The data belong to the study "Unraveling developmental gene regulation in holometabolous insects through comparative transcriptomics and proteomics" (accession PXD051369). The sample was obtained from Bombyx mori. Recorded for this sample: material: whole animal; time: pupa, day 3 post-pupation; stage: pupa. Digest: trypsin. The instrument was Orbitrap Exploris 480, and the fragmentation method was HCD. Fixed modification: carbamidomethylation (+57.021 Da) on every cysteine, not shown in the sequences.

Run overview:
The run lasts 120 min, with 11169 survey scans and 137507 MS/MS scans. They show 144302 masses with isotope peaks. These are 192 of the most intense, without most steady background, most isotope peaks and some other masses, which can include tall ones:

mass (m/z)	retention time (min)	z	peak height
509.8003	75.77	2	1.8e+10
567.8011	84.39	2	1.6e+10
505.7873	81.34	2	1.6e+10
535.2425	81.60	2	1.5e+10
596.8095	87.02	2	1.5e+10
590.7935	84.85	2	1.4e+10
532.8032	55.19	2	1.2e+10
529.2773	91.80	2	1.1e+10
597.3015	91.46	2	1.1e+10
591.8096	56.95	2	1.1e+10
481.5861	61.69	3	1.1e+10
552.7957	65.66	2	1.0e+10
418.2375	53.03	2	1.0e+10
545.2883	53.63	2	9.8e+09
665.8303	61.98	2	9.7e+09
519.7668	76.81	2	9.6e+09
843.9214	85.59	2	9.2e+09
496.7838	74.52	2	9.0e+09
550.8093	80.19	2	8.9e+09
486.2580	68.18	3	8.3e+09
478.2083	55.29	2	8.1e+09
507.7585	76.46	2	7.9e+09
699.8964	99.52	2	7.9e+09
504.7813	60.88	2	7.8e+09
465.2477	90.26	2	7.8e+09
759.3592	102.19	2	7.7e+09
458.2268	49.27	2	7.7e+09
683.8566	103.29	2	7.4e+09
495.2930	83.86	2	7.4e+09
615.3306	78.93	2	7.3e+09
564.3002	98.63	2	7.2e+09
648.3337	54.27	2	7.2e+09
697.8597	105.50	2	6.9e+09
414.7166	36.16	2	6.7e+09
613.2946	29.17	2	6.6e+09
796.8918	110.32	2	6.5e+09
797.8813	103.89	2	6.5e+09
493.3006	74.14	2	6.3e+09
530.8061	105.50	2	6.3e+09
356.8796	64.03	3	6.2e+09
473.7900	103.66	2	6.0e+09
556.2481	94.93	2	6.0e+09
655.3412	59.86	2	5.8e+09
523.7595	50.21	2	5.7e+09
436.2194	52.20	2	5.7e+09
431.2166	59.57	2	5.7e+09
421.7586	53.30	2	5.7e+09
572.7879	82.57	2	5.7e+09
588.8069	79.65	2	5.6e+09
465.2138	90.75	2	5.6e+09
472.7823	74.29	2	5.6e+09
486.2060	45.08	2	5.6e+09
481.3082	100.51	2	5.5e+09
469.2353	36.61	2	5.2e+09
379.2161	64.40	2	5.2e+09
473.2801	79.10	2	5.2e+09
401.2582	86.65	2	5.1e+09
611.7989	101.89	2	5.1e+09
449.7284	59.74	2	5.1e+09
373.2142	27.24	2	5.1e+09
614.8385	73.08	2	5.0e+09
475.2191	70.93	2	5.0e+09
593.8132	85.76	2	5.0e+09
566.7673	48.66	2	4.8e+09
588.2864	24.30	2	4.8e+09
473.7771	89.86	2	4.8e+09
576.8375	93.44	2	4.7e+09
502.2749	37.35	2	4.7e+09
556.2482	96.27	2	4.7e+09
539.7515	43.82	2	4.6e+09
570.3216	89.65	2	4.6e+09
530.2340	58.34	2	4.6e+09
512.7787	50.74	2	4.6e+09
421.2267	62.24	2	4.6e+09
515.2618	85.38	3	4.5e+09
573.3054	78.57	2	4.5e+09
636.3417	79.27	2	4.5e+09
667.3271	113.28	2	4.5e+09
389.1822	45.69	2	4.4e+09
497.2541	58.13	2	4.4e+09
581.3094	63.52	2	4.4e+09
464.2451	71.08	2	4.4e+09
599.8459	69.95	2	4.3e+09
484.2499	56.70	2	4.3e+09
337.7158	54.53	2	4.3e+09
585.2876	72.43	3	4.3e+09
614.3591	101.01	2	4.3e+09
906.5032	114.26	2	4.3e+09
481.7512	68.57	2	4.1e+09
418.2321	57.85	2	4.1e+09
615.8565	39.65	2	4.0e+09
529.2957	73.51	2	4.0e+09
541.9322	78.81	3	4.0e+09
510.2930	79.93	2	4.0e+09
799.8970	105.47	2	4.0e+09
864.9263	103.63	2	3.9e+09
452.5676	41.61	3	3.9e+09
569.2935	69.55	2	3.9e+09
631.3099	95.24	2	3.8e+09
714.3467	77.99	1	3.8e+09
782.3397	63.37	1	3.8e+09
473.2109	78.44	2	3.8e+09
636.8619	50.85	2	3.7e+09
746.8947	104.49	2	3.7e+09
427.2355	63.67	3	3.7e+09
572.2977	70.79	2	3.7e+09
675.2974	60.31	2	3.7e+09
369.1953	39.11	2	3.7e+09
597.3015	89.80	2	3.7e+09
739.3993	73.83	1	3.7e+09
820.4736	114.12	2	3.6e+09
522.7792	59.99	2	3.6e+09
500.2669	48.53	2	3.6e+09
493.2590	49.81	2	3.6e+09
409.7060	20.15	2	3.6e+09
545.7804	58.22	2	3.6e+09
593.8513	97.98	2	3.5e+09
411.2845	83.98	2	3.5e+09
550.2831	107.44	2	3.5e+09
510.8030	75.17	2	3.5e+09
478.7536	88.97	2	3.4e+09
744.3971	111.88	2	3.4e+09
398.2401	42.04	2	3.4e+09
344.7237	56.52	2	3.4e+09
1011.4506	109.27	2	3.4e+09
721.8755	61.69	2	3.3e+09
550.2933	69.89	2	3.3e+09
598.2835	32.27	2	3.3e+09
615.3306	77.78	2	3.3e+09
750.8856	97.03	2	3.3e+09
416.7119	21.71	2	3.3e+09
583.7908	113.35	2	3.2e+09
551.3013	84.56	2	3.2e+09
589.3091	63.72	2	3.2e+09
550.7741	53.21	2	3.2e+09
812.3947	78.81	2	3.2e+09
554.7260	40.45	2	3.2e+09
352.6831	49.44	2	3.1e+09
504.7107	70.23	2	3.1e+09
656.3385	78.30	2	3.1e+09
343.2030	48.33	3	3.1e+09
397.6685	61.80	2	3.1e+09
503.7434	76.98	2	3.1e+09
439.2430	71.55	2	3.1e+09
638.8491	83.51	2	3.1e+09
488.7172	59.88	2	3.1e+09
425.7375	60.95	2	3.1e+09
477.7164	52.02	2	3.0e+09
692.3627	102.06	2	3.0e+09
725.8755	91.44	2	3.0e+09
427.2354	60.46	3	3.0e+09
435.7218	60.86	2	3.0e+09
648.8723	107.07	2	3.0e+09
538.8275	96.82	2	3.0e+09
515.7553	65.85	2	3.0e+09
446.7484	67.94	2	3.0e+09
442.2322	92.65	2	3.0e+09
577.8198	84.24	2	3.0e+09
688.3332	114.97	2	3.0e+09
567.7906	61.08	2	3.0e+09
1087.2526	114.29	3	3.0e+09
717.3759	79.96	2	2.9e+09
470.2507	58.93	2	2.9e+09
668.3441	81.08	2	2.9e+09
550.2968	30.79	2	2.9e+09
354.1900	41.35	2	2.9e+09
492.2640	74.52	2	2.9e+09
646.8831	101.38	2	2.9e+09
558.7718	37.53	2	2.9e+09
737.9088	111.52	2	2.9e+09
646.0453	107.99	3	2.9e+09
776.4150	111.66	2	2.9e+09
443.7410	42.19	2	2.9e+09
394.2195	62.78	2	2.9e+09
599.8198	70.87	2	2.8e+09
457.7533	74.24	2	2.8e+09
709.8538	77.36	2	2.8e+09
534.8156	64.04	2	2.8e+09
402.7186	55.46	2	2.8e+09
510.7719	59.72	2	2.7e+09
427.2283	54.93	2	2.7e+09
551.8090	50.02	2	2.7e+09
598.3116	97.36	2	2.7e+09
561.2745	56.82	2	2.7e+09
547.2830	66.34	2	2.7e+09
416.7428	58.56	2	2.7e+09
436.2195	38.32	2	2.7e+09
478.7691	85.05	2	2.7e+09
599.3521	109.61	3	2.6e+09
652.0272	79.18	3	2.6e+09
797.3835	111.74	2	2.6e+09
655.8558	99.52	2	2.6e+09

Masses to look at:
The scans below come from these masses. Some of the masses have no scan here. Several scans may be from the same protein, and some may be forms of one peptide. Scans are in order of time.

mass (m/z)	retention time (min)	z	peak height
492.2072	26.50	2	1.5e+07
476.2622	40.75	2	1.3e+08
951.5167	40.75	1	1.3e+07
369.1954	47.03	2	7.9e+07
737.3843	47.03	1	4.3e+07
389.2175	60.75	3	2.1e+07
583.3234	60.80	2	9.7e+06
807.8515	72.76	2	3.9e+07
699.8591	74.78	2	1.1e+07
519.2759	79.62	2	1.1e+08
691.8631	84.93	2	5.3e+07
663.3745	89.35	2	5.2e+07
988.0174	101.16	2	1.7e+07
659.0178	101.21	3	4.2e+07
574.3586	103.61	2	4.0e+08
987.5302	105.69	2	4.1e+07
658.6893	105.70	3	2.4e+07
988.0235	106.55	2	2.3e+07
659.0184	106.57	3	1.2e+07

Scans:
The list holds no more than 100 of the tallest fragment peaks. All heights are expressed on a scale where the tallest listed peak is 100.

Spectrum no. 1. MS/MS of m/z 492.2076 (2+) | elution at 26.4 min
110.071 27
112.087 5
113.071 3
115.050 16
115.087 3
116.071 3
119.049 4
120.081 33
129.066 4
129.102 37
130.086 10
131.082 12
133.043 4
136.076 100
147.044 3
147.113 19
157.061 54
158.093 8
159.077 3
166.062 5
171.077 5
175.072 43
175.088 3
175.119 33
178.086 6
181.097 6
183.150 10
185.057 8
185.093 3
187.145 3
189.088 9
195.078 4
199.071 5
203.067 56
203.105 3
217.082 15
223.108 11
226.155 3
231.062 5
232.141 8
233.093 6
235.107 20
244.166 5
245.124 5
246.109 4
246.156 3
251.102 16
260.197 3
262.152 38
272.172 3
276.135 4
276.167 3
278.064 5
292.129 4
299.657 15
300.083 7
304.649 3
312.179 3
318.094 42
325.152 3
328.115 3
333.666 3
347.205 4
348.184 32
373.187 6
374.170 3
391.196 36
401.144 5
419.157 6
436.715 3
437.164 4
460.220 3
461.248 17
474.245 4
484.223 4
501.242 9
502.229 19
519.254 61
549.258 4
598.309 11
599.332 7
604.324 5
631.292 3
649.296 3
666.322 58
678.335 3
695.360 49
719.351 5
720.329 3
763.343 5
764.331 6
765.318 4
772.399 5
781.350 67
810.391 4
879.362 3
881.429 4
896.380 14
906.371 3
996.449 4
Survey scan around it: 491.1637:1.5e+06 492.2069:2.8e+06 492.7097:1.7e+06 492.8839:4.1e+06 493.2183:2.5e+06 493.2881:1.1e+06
Sequences that fit:
#1 SDDFQESR: confident, 99%
Protein: Serpin-5 (692688, Q6Q2D5)
Fragment matches: 175.119 y1, 262.152 y2, 391.196 y3, 519.254 y4, 666.322 y5, 333.666 y5^2, 781.350 y6, 896.380 y7, 203.067 b2, 318.094 b3, 158.093 y1-NH3, 245.124 y2-NH3, 373.187 y3-H2O, 374.170 y3-NH3, 501.242 y4-H2O, 502.229 y4-NH3, 649.296 y5-NH3, 325.152 y5-NH3^2, 763.343 y6-H2O, 185.057 b2-H2O, 300.083 b3-H2O, 175.072 a2, 189.088 int ES-CO, 199.071 int ES-H2O, 217.082 int ES, 231.062 int DD, 276.135 int FQ, 112.087 imm R-NH3, 120.081 imm F

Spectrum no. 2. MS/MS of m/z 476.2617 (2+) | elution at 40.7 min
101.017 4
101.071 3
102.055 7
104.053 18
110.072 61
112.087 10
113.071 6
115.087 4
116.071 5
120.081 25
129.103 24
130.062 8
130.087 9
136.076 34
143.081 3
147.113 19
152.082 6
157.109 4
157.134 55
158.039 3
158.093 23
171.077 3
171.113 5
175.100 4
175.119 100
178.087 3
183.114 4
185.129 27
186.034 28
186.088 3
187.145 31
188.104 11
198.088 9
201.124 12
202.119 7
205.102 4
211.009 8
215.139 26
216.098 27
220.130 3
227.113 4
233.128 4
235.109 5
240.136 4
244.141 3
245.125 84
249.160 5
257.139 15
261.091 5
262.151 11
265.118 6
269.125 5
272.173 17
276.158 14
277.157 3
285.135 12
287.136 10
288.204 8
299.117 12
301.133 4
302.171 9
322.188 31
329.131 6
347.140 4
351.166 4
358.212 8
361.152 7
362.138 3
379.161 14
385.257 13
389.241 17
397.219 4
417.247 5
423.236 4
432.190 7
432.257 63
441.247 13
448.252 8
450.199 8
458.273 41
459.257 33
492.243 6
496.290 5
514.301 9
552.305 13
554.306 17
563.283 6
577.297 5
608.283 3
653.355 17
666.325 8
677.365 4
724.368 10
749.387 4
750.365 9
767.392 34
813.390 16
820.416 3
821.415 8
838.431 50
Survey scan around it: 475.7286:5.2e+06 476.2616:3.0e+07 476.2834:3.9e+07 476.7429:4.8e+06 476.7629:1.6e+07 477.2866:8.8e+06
Sequences that fit:
#1 IANTYIEK: confident, 99%
Protein: Serpin-5 (692688, Q6Q2D5)
Fragment matches: 147.113 y1, 276.158 y2, 389.241 y3, 552.305 y4, 653.355 y5, 767.392 y6, 838.431 y7, 185.129 b2, 563.283 b5, 129.103 y1-H2O, 130.087 y1-NH3, 749.387 y6-H2O, 750.365 y6-NH3, 820.416 y7-H2O, 821.415 y7-NH3, 157.134 a2, 269.125 int ANT-H2O, 287.136 int ANT, 361.152 int NTY-H2O, 379.161 int NTY, 450.199 int ANTY, 492.243 int NTYI, 102.055 imm E, 136.076 imm Y

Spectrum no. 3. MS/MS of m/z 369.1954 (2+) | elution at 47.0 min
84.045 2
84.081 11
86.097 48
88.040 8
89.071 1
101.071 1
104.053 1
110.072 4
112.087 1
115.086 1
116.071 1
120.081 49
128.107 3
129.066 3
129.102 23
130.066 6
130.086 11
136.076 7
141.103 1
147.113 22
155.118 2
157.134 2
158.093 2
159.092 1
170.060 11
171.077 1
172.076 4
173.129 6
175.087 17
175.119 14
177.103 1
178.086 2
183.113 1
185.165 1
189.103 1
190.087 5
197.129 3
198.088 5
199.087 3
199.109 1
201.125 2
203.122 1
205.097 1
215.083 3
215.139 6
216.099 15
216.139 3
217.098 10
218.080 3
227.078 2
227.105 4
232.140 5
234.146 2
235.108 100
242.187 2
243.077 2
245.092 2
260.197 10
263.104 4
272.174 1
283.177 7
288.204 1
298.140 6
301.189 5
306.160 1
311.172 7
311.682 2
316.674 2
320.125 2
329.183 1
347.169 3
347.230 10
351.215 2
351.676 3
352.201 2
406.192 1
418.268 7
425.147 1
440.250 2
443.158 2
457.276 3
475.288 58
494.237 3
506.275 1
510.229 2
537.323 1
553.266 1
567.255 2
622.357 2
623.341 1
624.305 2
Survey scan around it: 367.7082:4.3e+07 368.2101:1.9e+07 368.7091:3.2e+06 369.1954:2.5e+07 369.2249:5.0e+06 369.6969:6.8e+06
Sequences that fit:
#1 DFGASIK: confident, 99%
Protein: Serpin-5 (692688, Q6Q2D5)
Fragment matches: 147.113 y1, 260.197 y2, 347.230 y3, 418.268 y4, 475.288 y5, 622.357 y6, 311.682 y6^2, 263.104 b2, 320.125 b3, 129.102 y1-H2O, 130.086 y1-NH3, 242.187 y2-H2O, 201.125 y4-NH3^2, 457.276 y5-H2O, 245.092 b2-H2O, 88.040 a1, 235.108 a2, 101.071 int GA-CO, 129.066 int GA, 177.103 int FG-CO, 198.088 int GAS-H2O, 205.097 int FG, 216.099 int GAS, 329.183 int GASI, 84.081 imm K-NH3, 86.097 imm L/I, 120.081 imm F

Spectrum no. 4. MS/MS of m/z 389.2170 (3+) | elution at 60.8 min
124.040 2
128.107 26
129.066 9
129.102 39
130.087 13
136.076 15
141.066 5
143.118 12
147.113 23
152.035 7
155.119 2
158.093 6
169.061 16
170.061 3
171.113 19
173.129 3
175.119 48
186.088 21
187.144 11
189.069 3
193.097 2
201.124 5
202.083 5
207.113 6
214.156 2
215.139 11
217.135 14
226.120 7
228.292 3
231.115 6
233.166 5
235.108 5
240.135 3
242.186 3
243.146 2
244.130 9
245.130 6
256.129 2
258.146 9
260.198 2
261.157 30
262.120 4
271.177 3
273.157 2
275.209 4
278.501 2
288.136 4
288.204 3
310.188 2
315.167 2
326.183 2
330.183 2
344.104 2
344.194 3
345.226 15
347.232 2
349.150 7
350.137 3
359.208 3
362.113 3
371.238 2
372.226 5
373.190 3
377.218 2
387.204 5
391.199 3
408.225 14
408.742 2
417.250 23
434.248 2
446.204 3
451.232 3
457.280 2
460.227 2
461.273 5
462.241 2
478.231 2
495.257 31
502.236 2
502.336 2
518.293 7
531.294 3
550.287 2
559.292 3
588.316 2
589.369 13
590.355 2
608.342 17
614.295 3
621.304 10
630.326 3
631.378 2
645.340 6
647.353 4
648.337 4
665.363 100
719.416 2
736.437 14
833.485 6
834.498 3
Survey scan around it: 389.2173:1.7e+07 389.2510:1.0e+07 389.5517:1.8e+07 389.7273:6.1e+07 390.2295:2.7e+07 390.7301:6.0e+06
Sequences that fit:
#1 GQFPFSNLKK: confident, 99%
Protein: Serpin-5 (692688, Q6Q2D5)
Fragment matches: 147.113 y1, 275.209 y2, 502.336 y4, 589.369 y5, 736.437 y6, 833.485 y7, 417.250 y7^2, 278.501 y7^3, 186.088 b2, 129.102 y1-H2O, 130.087 y1-NH3, 719.416 y6-NH3, 169.061 b2-NH3, 158.093 a2
Likely co-fragmented peptide: IGLSFNK (2+), giving 171.113 b2, 261.157 y2, 408.225 y3, 495.257 y4, 608.342 y5, 665.363 y6

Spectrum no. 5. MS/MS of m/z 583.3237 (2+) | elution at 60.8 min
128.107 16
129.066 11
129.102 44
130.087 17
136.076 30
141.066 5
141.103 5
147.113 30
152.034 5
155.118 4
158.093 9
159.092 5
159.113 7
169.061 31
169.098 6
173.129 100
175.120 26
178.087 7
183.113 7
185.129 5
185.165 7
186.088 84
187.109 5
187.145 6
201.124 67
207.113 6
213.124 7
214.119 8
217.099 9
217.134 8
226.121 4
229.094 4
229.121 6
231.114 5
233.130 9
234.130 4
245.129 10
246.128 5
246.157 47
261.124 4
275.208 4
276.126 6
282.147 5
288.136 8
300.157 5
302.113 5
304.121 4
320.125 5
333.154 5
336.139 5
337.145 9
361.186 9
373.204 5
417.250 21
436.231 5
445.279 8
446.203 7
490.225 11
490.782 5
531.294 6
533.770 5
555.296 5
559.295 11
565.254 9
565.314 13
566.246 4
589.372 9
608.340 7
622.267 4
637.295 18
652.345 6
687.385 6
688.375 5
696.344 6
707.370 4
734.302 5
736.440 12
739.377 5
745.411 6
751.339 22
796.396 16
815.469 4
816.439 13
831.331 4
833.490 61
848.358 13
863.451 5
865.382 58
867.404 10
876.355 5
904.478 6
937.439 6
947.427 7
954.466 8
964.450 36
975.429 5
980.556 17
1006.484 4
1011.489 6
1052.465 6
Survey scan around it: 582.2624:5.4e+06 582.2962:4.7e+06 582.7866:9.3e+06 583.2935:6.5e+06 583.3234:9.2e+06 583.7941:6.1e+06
The same neutral mass as scan 4, in a different charge state and at about the same time. The peaks in common include scan 4's b2, y1, y2, y5, y6, y7 and y7^2.
Sequences that fit:
#1 GQFPFSNLKK: confident, 99%
Protein: Serpin-5 (692688, Q6Q2D5)
Fragment matches: 147.113 y1, 275.208 y2, 589.372 y5, 736.440 y6, 833.490 y7, 417.250 y7^2, 980.556 y8, 490.782 y8^2, 186.088 b2, 333.154 b3, 129.102 y1-H2O, 130.087 y1-NH3, 815.469 y7-H2O, 169.061 b2-NH3, 158.093 a2, 446.203 int PFSN, 687.385 int PFSNLK
Likely co-fragmented peptide: SLVNNFEDAR (2+), giving 175.120 y1, 201.124 b2, 246.157 y2, 361.186 y3, 490.225 y4, 637.295 y5, 751.339 y6, 865.382 y7, 964.450 y8

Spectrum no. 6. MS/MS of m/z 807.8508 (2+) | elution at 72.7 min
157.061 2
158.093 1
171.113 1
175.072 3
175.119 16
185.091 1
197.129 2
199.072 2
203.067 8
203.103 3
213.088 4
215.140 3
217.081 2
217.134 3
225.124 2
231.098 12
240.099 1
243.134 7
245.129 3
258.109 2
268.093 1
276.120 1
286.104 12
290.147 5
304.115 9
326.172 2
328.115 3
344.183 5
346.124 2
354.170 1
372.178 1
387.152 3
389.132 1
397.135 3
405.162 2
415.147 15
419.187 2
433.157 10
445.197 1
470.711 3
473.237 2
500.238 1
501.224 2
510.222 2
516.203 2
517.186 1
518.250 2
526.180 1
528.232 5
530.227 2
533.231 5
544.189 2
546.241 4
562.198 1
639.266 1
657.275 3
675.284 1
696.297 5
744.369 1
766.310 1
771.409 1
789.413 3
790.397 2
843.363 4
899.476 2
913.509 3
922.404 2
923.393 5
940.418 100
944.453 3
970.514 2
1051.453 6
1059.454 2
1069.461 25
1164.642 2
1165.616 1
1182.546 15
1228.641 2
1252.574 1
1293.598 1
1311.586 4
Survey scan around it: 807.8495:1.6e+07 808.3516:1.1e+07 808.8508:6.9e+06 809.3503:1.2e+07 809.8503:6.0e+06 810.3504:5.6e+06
Sequences that fit:
#1 SDTELEPFYNEDR: confident, 99%
Protein: Serpin-5 (692688, Q6Q2D5)
Fragment matches: 175.119 y1, 290.147 y2, 419.187 y3, 533.231 y4, 696.297 y5, 843.363 y6, 940.418 y7, 470.711 y7^2, 1069.461 y8, 1182.546 y9, 1311.586 y10, 203.067 b2, 304.115 b3, 433.157 b4, 546.241 b5, 675.284 b6, 158.093 y1-NH3, 516.203 y4-NH3, 922.404 y7-H2O, 923.393 y7-NH3, 1051.453 y8-H2O, 286.104 b3-H2O, 415.147 b4-H2O, 528.232 b5-H2O, 657.275 b6-H2O, 175.072 a2, 276.120 a3, 405.162 a4, 518.250 a5, 199.072 int DT-H2O, 203.103 int TE-CO, 213.088 int TE-H2O, 215.140 int EL-CO, 217.081 int DT, 217.134 int PF-CO, 225.124 int EL-H2O, 231.098 int TE, 243.134 int EL, 245.129 int PF, 326.172 int TEL-H2O, 328.115 int DTE-H2O, 344.183 int TEL, 346.124 int DTE, 372.178 int ELE, 766.310 int PFYNED

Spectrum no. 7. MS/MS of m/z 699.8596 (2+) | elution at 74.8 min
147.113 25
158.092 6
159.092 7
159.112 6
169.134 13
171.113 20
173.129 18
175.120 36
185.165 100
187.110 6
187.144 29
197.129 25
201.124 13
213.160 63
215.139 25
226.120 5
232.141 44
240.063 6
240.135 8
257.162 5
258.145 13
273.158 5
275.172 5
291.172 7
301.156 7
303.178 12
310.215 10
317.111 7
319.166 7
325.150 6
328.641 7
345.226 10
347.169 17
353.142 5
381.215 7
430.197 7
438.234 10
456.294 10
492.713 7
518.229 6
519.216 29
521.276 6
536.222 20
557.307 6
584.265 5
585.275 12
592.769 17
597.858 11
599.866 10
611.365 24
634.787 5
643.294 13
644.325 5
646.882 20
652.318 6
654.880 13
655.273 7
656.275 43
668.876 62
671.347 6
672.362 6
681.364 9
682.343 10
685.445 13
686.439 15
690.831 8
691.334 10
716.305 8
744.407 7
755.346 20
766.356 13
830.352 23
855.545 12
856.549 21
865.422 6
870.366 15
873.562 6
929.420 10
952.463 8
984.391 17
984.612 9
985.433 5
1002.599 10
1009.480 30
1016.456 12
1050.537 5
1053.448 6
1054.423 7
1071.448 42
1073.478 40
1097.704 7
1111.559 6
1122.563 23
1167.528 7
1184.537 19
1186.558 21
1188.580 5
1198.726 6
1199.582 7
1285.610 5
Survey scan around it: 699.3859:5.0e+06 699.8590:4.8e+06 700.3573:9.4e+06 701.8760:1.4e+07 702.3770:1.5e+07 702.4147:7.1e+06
Sequences that fit:
#1 LVIGSVNMM(+15.99)YQK: fairly confident, 90%
#2 LVIGSVNM(+15.99)MYQK: doubtful, 10%
The peaks do not settle the modification site.
Protein: Serpin-5 (692688, Q6Q2D5)
Fragment matches, taking the likeliest candidate: 147.113 y1, 275.172 y2, 438.234 y3, 585.275 y4, 716.305 y5, 830.352 y6, 929.420 y7, 1016.456 y8, 1073.478 y9, 1186.558 y10, 1285.610 y11, 213.160 b2, 257.162 y2-H2O, 258.145 y2-NH3, 521.276 y4-CH4SO, 766.356 y6-CH4SO, 865.422 y7-CH4SO, 1009.480 y9-CH4SO, 1122.563 y10-CH4SO, 185.165 a2

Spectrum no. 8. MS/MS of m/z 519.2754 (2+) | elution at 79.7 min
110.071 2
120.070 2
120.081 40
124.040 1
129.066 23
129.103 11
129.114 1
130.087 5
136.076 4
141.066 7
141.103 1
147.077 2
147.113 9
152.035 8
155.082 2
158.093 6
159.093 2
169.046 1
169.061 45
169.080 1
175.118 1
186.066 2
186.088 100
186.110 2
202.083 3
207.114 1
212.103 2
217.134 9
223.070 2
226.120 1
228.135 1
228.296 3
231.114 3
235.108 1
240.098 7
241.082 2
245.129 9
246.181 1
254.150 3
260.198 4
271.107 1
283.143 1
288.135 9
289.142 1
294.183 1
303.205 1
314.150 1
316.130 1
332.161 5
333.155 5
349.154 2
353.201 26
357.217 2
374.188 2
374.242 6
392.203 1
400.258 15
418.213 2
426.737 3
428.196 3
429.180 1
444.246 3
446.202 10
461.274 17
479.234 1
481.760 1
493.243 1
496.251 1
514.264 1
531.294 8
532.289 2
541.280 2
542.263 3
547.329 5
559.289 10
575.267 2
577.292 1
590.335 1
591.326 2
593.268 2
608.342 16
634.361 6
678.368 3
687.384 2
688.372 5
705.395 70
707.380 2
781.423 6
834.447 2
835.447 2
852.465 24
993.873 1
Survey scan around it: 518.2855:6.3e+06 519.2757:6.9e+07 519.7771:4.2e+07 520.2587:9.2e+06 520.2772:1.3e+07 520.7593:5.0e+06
Compared with scan 4, the neutral mass is about 128.09 Da lighter. Recurring here: scan 4's b2 and y1. Shifted by that mass, divided by the ion's charge: that scan's y4 to 374.242 (y3 here), y5 to 461.274 (y4 here), y6 to 608.342 (y5 here), y7 to 705.395 (y6 here), y7^2 to 353.201 (y6^2 here).
Sequences that fit:
#1 GQFPFSNLK: confident, 99%
Protein: Serpin-5 (692688, Q6Q2D5)
Fragment matches: 147.113 y1, 260.198 y2, 374.242 y3, 461.274 y4, 608.342 y5, 705.395 y6, 353.201 y6^2, 852.465 y7, 426.737 y7^2, 186.088 b2, 333.155 b3, 129.103 y1-H2O, 130.087 y1-NH3, 357.217 y3-NH3, 444.246 y4-NH3, 590.335 y5-H2O, 687.384 y6-H2O, 688.372 y6-NH3, 834.447 y7-H2O, 481.760 y8-H2O^2, 169.061 b2-NH3, 316.130 b3-NH3, 158.093 a2, 202.083 int SN, 207.114 int FS-CO, 217.134 int FP-CO, 228.135 int NL, 235.108 int FS, 245.129 int FP, 314.150 int PFS-H2O, 332.161 int PFS, 349.154 int FSN, 446.202 int PFSN, 479.234 int FPFS, 559.289 int PFSNL, 120.081 imm F

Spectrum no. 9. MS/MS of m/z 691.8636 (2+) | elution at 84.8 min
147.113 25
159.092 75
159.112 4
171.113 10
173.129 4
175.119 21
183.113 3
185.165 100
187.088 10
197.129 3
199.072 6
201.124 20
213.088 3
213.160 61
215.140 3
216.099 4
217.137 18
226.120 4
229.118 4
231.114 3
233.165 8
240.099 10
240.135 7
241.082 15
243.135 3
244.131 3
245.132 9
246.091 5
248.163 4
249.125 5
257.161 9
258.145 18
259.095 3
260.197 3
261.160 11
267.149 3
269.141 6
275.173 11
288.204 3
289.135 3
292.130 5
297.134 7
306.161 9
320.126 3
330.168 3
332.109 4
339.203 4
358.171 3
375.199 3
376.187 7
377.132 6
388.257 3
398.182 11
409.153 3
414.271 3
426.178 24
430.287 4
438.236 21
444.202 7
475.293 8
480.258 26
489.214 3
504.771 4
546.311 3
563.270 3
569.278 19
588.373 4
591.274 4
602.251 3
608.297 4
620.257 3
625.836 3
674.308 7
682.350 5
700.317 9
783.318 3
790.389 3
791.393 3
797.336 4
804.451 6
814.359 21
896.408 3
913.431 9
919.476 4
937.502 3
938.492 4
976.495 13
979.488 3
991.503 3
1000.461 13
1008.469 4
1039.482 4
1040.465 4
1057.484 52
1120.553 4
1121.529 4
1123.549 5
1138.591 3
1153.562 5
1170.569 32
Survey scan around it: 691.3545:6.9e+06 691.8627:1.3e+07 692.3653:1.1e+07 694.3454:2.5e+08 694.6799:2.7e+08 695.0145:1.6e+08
Compared with scan 7, the neutral mass is about 15.99 Da lighter. The peaks in common include that scan's b2, y1, y2 and y3. Moved by the same mass: that scan's y4 to 569.278, y5 to 700.317, y6 to 814.359, y7 to 913.431, y8 to 1000.461.
Sequences that fit:
#1 LVIGSVNMMYQK: confident, 99%
Protein: Serpin-5 (692688, Q6Q2D5)
Fragment matches: 147.113 y1, 275.173 y2, 438.236 y3, 569.278 y4, 700.317 y5, 814.359 y6, 913.431 y7, 1000.461 y8, 1057.484 y9, 1170.569 y10, 213.160 b2, 257.161 y2-H2O, 258.145 y2-NH3, 797.336 y6-NH3, 896.408 y7-NH3, 1039.482 y9-H2O, 1040.465 y9-NH3, 185.165 a2, 171.113 int IG, 226.120 int GSV-H2O, 244.131 int GSV, 246.091 int NM, 292.130 int YQ, 358.171 int GSVN, 377.132 int NMM

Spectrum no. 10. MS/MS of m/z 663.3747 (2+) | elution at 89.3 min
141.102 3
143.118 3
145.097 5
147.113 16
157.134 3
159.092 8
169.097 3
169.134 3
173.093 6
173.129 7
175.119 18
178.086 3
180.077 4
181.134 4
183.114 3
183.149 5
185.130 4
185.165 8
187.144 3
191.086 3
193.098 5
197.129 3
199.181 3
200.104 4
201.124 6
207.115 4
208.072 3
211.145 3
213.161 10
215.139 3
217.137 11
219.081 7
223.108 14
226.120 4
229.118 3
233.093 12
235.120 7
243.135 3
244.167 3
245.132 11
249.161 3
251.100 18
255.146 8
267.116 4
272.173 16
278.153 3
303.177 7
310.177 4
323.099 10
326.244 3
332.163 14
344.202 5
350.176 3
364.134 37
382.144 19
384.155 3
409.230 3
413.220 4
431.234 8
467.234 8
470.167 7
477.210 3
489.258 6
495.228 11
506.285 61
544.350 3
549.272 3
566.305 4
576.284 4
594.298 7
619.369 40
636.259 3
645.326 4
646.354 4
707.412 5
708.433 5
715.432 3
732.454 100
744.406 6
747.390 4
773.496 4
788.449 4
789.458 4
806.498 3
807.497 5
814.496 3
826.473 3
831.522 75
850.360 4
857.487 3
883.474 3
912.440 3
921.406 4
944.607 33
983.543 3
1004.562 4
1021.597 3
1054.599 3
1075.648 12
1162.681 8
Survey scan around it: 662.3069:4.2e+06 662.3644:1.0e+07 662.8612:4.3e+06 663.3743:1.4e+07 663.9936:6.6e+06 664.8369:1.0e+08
Sequences that fit:
#1 YSMLVILPHPR: confident, 99%
Protein: Serpin-5 (692688, Q6Q2D5)
Fragment matches: 175.119 y1, 272.173 y2, 409.230 y3, 506.285 y4, 619.369 y5, 732.454 y6, 831.522 y7, 944.607 y8, 1075.648 y9, 1162.681 y10, 251.100 b2, 382.144 b3, 495.228 b4, 594.298 b5, 255.146 y2-NH3, 489.258 y4-NH3, 715.432 y6-NH3, 814.496 y7-NH3, 233.093 b2-H2O, 364.134 b3-H2O, 576.284 b5-H2O, 223.108 a2, 467.234 a4, 566.305 a5, 183.149 int LP-CO, 185.165 int LV-CO, 191.086 int SM-CO, 211.145 int LP, 213.161 int LV, 217.137 int ML-CO, 219.081 int SM, 235.120 int PH, 245.132 int ML, 326.244 int LVI, 332.163 int SML, 344.202 int MLV, 431.234 int SMLV

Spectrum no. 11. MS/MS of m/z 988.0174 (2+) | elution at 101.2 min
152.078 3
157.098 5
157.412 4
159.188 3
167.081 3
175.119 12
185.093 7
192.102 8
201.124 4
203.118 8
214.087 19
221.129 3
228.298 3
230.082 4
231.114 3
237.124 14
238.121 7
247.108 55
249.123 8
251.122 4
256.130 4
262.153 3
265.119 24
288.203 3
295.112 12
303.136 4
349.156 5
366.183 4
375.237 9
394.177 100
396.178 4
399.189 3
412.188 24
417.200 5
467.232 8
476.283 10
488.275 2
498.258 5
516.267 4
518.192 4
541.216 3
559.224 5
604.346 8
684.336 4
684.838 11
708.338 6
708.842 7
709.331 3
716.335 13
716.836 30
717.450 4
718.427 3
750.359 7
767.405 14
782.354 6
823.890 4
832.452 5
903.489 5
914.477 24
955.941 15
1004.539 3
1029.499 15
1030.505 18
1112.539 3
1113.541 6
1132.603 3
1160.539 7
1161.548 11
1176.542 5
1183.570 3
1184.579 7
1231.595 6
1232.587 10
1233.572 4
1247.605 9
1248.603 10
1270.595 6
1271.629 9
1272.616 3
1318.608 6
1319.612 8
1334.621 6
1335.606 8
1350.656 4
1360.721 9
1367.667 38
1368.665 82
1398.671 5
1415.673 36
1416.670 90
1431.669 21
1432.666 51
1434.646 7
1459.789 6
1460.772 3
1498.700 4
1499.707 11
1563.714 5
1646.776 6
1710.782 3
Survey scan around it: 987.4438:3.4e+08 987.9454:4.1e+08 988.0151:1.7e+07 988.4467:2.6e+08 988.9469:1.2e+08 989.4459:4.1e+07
Sequences that fit:
#1 SLTDVVLDQTAN(+0.98)GVSLVSR: leaning, 75%
Protein: Serpin-5 (692688, Q6Q2D5), if the peptide is right
Fragment matches: 175.119 y1, 262.153 y2, 832.452 y8, 903.489 y9, 1004.539 y10, 1132.603 y11, 1247.605 y12, 1360.721 y13, 1459.789 y14, 201.124 b2, 417.200 b4, 516.267 b5, 399.189 b4-H2O, 498.258 b5-H2O, 488.275 a5, 1248.603 y12 M+1

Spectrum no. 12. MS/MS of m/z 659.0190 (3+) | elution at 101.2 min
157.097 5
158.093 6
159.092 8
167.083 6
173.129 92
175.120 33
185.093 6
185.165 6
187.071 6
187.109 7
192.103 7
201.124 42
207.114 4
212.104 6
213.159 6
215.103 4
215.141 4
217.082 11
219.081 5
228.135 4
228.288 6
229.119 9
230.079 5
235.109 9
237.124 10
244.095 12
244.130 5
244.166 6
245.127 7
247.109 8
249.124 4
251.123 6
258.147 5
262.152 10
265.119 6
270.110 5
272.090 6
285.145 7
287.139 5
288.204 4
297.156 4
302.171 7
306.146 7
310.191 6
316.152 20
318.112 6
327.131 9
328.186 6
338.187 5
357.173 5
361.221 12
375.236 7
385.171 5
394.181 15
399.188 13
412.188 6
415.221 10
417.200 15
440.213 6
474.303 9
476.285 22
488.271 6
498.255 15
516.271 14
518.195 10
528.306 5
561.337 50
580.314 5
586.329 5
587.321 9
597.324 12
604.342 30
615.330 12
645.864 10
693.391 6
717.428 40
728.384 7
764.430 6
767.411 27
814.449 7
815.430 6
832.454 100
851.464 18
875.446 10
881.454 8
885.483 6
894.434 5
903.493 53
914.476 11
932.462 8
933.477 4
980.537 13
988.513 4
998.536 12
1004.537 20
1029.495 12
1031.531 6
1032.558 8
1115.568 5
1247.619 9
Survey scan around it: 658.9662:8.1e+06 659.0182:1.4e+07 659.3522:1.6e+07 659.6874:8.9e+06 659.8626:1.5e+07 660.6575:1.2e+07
Sequences that fit:
#1 SLTDVVLDQTAN(+0.98)GVSLVSR: confident, 99%
Protein: Serpin-5 (692688, Q6Q2D5)
Fragment matches: 175.120 y1, 262.152 y2, 361.221 y3, 474.303 y4, 561.337 y5, 717.428 y7, 832.454 y8, 903.493 y9, 1004.537 y10, 1247.619 y12, 201.124 b2, 302.171 b3, 417.200 b4, 516.271 b5, 615.330 b6, 158.093 y1-NH3, 245.127 y2-NH3, 814.449 y8-H2O, 815.430 y8-NH3, 885.483 y9-H2O, 1115.568 y11-NH3, 399.188 b4-H2O, 498.255 b5-H2O, 597.324 b6-H2O, 173.129 a2, 488.271 a5, 157.097 int GV, 185.165 int VL-CO, 187.071 int AN(+0.98), 187.109 int VS, 213.159 int VL, 215.103 int DV, 215.141 int LT, 217.082 int TD, 229.119 int LD, 244.095 int DQ, 244.130 int GVS, 316.152 int TDV, 328.186 int VLD, 415.221 int TDVV

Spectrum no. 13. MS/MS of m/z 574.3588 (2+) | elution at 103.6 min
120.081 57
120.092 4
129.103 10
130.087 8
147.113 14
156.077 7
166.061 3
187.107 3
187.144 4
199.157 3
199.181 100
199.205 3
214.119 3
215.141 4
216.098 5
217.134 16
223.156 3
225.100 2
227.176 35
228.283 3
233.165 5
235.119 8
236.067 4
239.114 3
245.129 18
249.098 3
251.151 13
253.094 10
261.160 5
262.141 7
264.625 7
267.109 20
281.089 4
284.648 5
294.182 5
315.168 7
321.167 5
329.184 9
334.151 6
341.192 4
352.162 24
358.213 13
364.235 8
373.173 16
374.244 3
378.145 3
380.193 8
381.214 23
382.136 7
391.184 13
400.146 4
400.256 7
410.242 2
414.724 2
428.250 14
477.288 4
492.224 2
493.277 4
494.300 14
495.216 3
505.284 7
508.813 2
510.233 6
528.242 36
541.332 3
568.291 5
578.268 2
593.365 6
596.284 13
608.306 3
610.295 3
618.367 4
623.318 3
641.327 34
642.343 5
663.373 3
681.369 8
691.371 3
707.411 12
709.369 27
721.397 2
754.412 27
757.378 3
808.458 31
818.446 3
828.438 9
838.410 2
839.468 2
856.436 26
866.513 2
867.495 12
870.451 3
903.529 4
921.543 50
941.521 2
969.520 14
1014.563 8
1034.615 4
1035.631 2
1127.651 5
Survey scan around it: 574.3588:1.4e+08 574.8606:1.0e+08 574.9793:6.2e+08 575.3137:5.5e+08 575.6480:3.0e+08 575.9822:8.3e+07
Sequences that fit:
#1 LILTNVISFK: confident, 99%
Protein: Serpin-5 (692688, Q6Q2D5)
Fragment matches: 147.113 y1, 294.182 y2, 381.214 y3, 494.300 y4, 593.365 y5, 707.411 y6, 808.458 y7, 921.543 y8, 227.176 b2, 129.103 y1-H2O, 130.087 y1-NH3, 903.529 y8-H2O, 508.813 y9-H2O^2, 199.181 a2, 315.168 int TNV, 329.184 int LTN, 428.250 int LTNV, 120.081 imm F
Likely co-fragmented peptide: VDHPFLFLILHEDK (3+), giving 262.141 y2, 352.162 b3, 391.184 y3, 528.242 y4, 596.284 b5, 641.327 y5, 709.369 b6, 754.412 y6, 856.436 b7, 867.495 y7, 969.520 b8, 1014.563 y8, 1127.651 y9

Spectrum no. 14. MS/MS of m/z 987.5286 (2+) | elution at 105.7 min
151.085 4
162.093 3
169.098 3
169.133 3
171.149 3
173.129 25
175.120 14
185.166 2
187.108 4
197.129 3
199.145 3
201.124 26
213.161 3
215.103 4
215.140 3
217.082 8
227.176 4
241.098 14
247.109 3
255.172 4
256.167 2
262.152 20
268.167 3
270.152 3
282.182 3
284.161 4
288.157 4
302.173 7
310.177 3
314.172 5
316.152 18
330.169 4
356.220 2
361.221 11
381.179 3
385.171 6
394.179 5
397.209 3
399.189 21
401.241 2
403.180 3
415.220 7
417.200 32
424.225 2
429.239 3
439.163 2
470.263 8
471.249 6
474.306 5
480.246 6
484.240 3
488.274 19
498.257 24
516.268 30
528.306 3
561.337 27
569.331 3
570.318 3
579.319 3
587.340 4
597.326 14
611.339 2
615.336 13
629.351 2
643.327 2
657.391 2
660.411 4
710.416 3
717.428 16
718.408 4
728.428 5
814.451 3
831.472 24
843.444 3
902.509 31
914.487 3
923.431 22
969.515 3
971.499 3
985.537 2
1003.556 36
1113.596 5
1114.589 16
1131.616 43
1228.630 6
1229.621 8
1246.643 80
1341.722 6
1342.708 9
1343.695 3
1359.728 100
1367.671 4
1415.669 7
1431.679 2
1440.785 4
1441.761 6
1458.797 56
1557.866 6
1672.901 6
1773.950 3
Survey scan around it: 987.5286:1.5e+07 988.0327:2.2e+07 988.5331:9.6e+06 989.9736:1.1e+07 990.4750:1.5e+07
Against scan 12, this peptide measures about 0.99 Da lighter. Shared peaks include that scan's b5, b6, y1, y2, y3, y4, y5 and y7. Moved by the same mass: scan 12's y8 to 831.472, y9 to 902.509, y10 to 1003.556, y12 to 1246.643.
Sequences that fit:
#1 SLTDVVLDQTANGVSLVSR: confident, 99%
Protein: Serpin-5 (692688, Q6Q2D5)
Fragment matches: 175.120 y1, 262.152 y2, 361.221 y3, 474.306 y4, 561.337 y5, 660.411 y6, 717.428 y7, 831.472 y8, 902.509 y9, 1003.556 y10, 1131.616 y11, 1246.643 y12, 1359.728 y13, 1458.797 y14, 1557.866 y15, 1672.901 y16, 1773.950 y17, 201.124 b2, 302.173 b3, 417.200 b4, 516.268 b5, 615.336 b6, 728.428 b7, 843.444 b8, 971.499 b9, 814.451 y8-NH3, 985.537 y10-H2O, 1113.596 y11-H2O, 1114.589 y11-NH3, 1228.630 y12-H2O, 1229.621 y12-NH3, 1341.722 y13-H2O, 1342.708 y13-NH3, 1440.785 y14-H2O, 1441.761 y14-NH3, 284.161 b3-H2O, 399.189 b4-H2O, 498.257 b5-H2O, 597.326 b6-H2O, 710.416 b7-H2O, 173.129 a2, 488.274 a5, 587.340 a6, 169.098 int VS-H2O, 171.149 int VV-CO, 185.166 int VL-CO, 187.108 int VS, 197.129 int LT-H2O, 199.145 int VV, 213.161 int VL, 215.103 int DV, 215.140 int LT, 217.082 int TD, 314.172 int DVV, 316.152 int TDV, 330.169 int LTD, 415.220 int TDVV, 429.239 int LTDV

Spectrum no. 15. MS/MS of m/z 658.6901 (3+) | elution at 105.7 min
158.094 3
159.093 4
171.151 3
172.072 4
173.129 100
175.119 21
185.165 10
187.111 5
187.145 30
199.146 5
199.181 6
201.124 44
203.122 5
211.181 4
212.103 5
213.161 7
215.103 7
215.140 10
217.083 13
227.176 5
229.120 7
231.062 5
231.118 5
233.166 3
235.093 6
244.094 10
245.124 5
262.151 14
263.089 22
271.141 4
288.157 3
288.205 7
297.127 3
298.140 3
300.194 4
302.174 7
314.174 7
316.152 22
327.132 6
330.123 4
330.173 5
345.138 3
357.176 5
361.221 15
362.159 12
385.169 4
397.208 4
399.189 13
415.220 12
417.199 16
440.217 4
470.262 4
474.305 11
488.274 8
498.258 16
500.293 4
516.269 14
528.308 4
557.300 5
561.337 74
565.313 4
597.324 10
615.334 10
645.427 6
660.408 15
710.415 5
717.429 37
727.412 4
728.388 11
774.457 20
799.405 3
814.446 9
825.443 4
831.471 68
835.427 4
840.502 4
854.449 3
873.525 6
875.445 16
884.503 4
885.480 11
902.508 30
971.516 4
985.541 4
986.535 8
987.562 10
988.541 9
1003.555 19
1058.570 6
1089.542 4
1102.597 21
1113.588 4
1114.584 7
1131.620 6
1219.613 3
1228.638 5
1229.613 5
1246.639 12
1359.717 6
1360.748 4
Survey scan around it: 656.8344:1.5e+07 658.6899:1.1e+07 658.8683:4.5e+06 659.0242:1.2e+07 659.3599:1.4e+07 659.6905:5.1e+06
The same neutral mass as scan 14, at another charge and at about the same time. Shared peaks include scan 14's y6, y7, y8, y9, y10, y11, y12 and y13.
Sequences that fit:
#1 SLTDVVLDQTANGVSLVSR: confident, 99%
Protein: Serpin-5 (692688, Q6Q2D5)
Fragment matches: 175.119 y1, 262.151 y2, 361.221 y3, 474.305 y4, 561.337 y5, 660.408 y6, 717.429 y7, 831.471 y8, 902.508 y9, 1003.555 y10, 1131.620 y11, 1246.639 y12, 1359.717 y13, 201.124 b2, 302.174 b3, 417.199 b4, 516.269 b5, 615.334 b6, 971.516 b9, 158.094 y1-NH3, 245.124 y2-NH3, 814.446 y8-NH3, 884.503 y9-H2O, 885.480 y9-NH3, 985.541 y10-H2O, 986.535 y10-NH3, 1114.584 y11-NH3, 1228.638 y12-H2O, 1229.613 y12-NH3, 399.189 b4-H2O, 498.258 b5-H2O, 597.324 b6-H2O, 710.415 b7-H2O, 825.443 b8-H2O, 173.129 a2, 488.274 a5, 171.151 int VV-CO, 172.072 int NG, 185.165 int VL-CO, 187.145 int LT-CO, 199.146 int VV, 213.161 int VL, 215.103 int DV, 215.140 int LT, 217.083 int TD, 229.120 int LD, 244.094 int DQ, 271.141 int NGV, 298.140 int TDV-H2O, 300.194 int VSL, 314.174 int DVV, 316.152 int TDV, 357.176 int LDQ, 415.220 int TDVV

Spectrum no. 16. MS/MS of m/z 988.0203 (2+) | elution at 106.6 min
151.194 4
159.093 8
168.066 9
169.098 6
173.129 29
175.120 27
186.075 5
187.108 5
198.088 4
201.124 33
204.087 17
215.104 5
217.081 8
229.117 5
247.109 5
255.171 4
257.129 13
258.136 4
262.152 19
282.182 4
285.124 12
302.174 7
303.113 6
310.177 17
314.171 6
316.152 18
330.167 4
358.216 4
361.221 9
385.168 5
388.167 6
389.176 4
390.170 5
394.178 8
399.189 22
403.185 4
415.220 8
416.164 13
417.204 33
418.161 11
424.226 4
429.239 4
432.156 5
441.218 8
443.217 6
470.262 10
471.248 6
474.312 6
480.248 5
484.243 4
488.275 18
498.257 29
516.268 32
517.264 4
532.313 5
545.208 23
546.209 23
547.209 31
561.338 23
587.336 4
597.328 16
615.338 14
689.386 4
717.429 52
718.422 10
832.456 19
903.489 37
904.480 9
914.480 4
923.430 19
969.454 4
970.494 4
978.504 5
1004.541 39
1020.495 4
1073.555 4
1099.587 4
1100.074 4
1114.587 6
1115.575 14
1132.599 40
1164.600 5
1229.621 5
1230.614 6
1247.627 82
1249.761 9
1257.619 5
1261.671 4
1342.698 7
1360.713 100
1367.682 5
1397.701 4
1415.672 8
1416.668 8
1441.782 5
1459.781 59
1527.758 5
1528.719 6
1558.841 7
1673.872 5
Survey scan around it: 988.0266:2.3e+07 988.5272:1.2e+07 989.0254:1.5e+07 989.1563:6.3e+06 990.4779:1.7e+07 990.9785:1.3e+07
Same neutral mass as scan 12, in a different charge state, but 5 min later. The peaks in common include scan 12's y2, y3, y5, y7, y8, y9, y10 and y12.
Sequences that fit:
#1 SLTDVVLDQTAN(+0.98)GVSLVSR: confident, 99%
Protein: Serpin-5 (692688, Q6Q2D5)
Fragment matches: 175.120 y1, 262.152 y2, 361.221 y3, 561.338 y5, 717.429 y7, 832.456 y8, 903.489 y9, 1004.541 y10, 1132.599 y11, 1247.627 y12, 1360.713 y13, 1459.781 y14, 1558.841 y15, 1673.872 y16, 201.124 b2, 302.174 b3, 417.204 b4, 516.268 b5, 615.338 b6, 1114.587 y11-H2O, 1115.575 y11-NH3, 1229.621 y12-H2O, 1342.698 y13-H2O, 1441.782 y14-H2O, 399.189 b4-H2O, 498.257 b5-H2O, 597.328 b6-H2O, 173.129 a2, 488.275 a5, 169.098 int VS-H2O, 187.108 int VS, 215.104 int DV, 217.081 int TD, 229.117 int LD, 314.171 int DVV, 316.152 int TDV, 330.167 int LTD, 415.220 int TDVV, 429.239 int LTDV, 1230.614 y12-H2O M+1

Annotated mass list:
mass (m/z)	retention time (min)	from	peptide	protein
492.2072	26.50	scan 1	SDDFQESR	Serpin-5 (Q6Q2D5)
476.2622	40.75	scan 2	IANTYIEK	Serpin-5 (Q6Q2D5)
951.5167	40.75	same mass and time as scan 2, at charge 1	IANTYIEK	Serpin-5 (Q6Q2D5)
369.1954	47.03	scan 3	DFGASIK	Serpin-5 (Q6Q2D5)
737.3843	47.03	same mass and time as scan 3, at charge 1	DFGASIK	Serpin-5 (Q6Q2D5)
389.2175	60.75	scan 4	GQFPFSNLKK	Serpin-5 (Q6Q2D5)
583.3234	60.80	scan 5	GQFPFSNLKK	Serpin-5 (Q6Q2D5)
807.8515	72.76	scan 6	SDTELEPFYNEDR	Serpin-5 (Q6Q2D5)
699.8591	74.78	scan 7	LVIGSVNMM(+15.99)YQK (site uncertain)	Serpin-5 (Q6Q2D5)
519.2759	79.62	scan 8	GQFPFSNLK	Serpin-5 (Q6Q2D5)
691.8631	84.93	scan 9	LVIGSVNMMYQK	Serpin-5 (Q6Q2D5)
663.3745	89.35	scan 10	YSMLVILPHPR	Serpin-5 (Q6Q2D5)
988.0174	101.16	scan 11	SLTDVVLDQTAN(+0.98)GVSLVSR (uncertain)	Serpin-5 (Q6Q2D5), if the peptide is right
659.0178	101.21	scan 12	SLTDVVLDQTAN(+0.98)GVSLVSR	Serpin-5 (Q6Q2D5)
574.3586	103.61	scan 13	LILTNVISFK	Serpin-5 (Q6Q2D5)
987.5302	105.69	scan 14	SLTDVVLDQTANGVSLVSR	Serpin-5 (Q6Q2D5)
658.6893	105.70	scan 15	SLTDVVLDQTANGVSLVSR	Serpin-5 (Q6Q2D5)
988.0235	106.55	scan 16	SLTDVVLDQTAN(+0.98)GVSLVSR	Serpin-5 (Q6Q2D5)
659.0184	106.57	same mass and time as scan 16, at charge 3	SLTDVVLDQTAN(+0.98)GVSLVSR	Serpin-5 (Q6Q2D5)

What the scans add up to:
- Scans 1, 2, 3, 4, 5, 6, 7, 8, 9, 10, 12, 13, 14, 15 and 16: 10 peptides of Serpin-5 (692688, Q6Q2D5). These scans cover residues 88-106, 128-134, 146-153, 164-181, 191-225 and 241-251 of its 395 residues. Scan 11 may belong here too.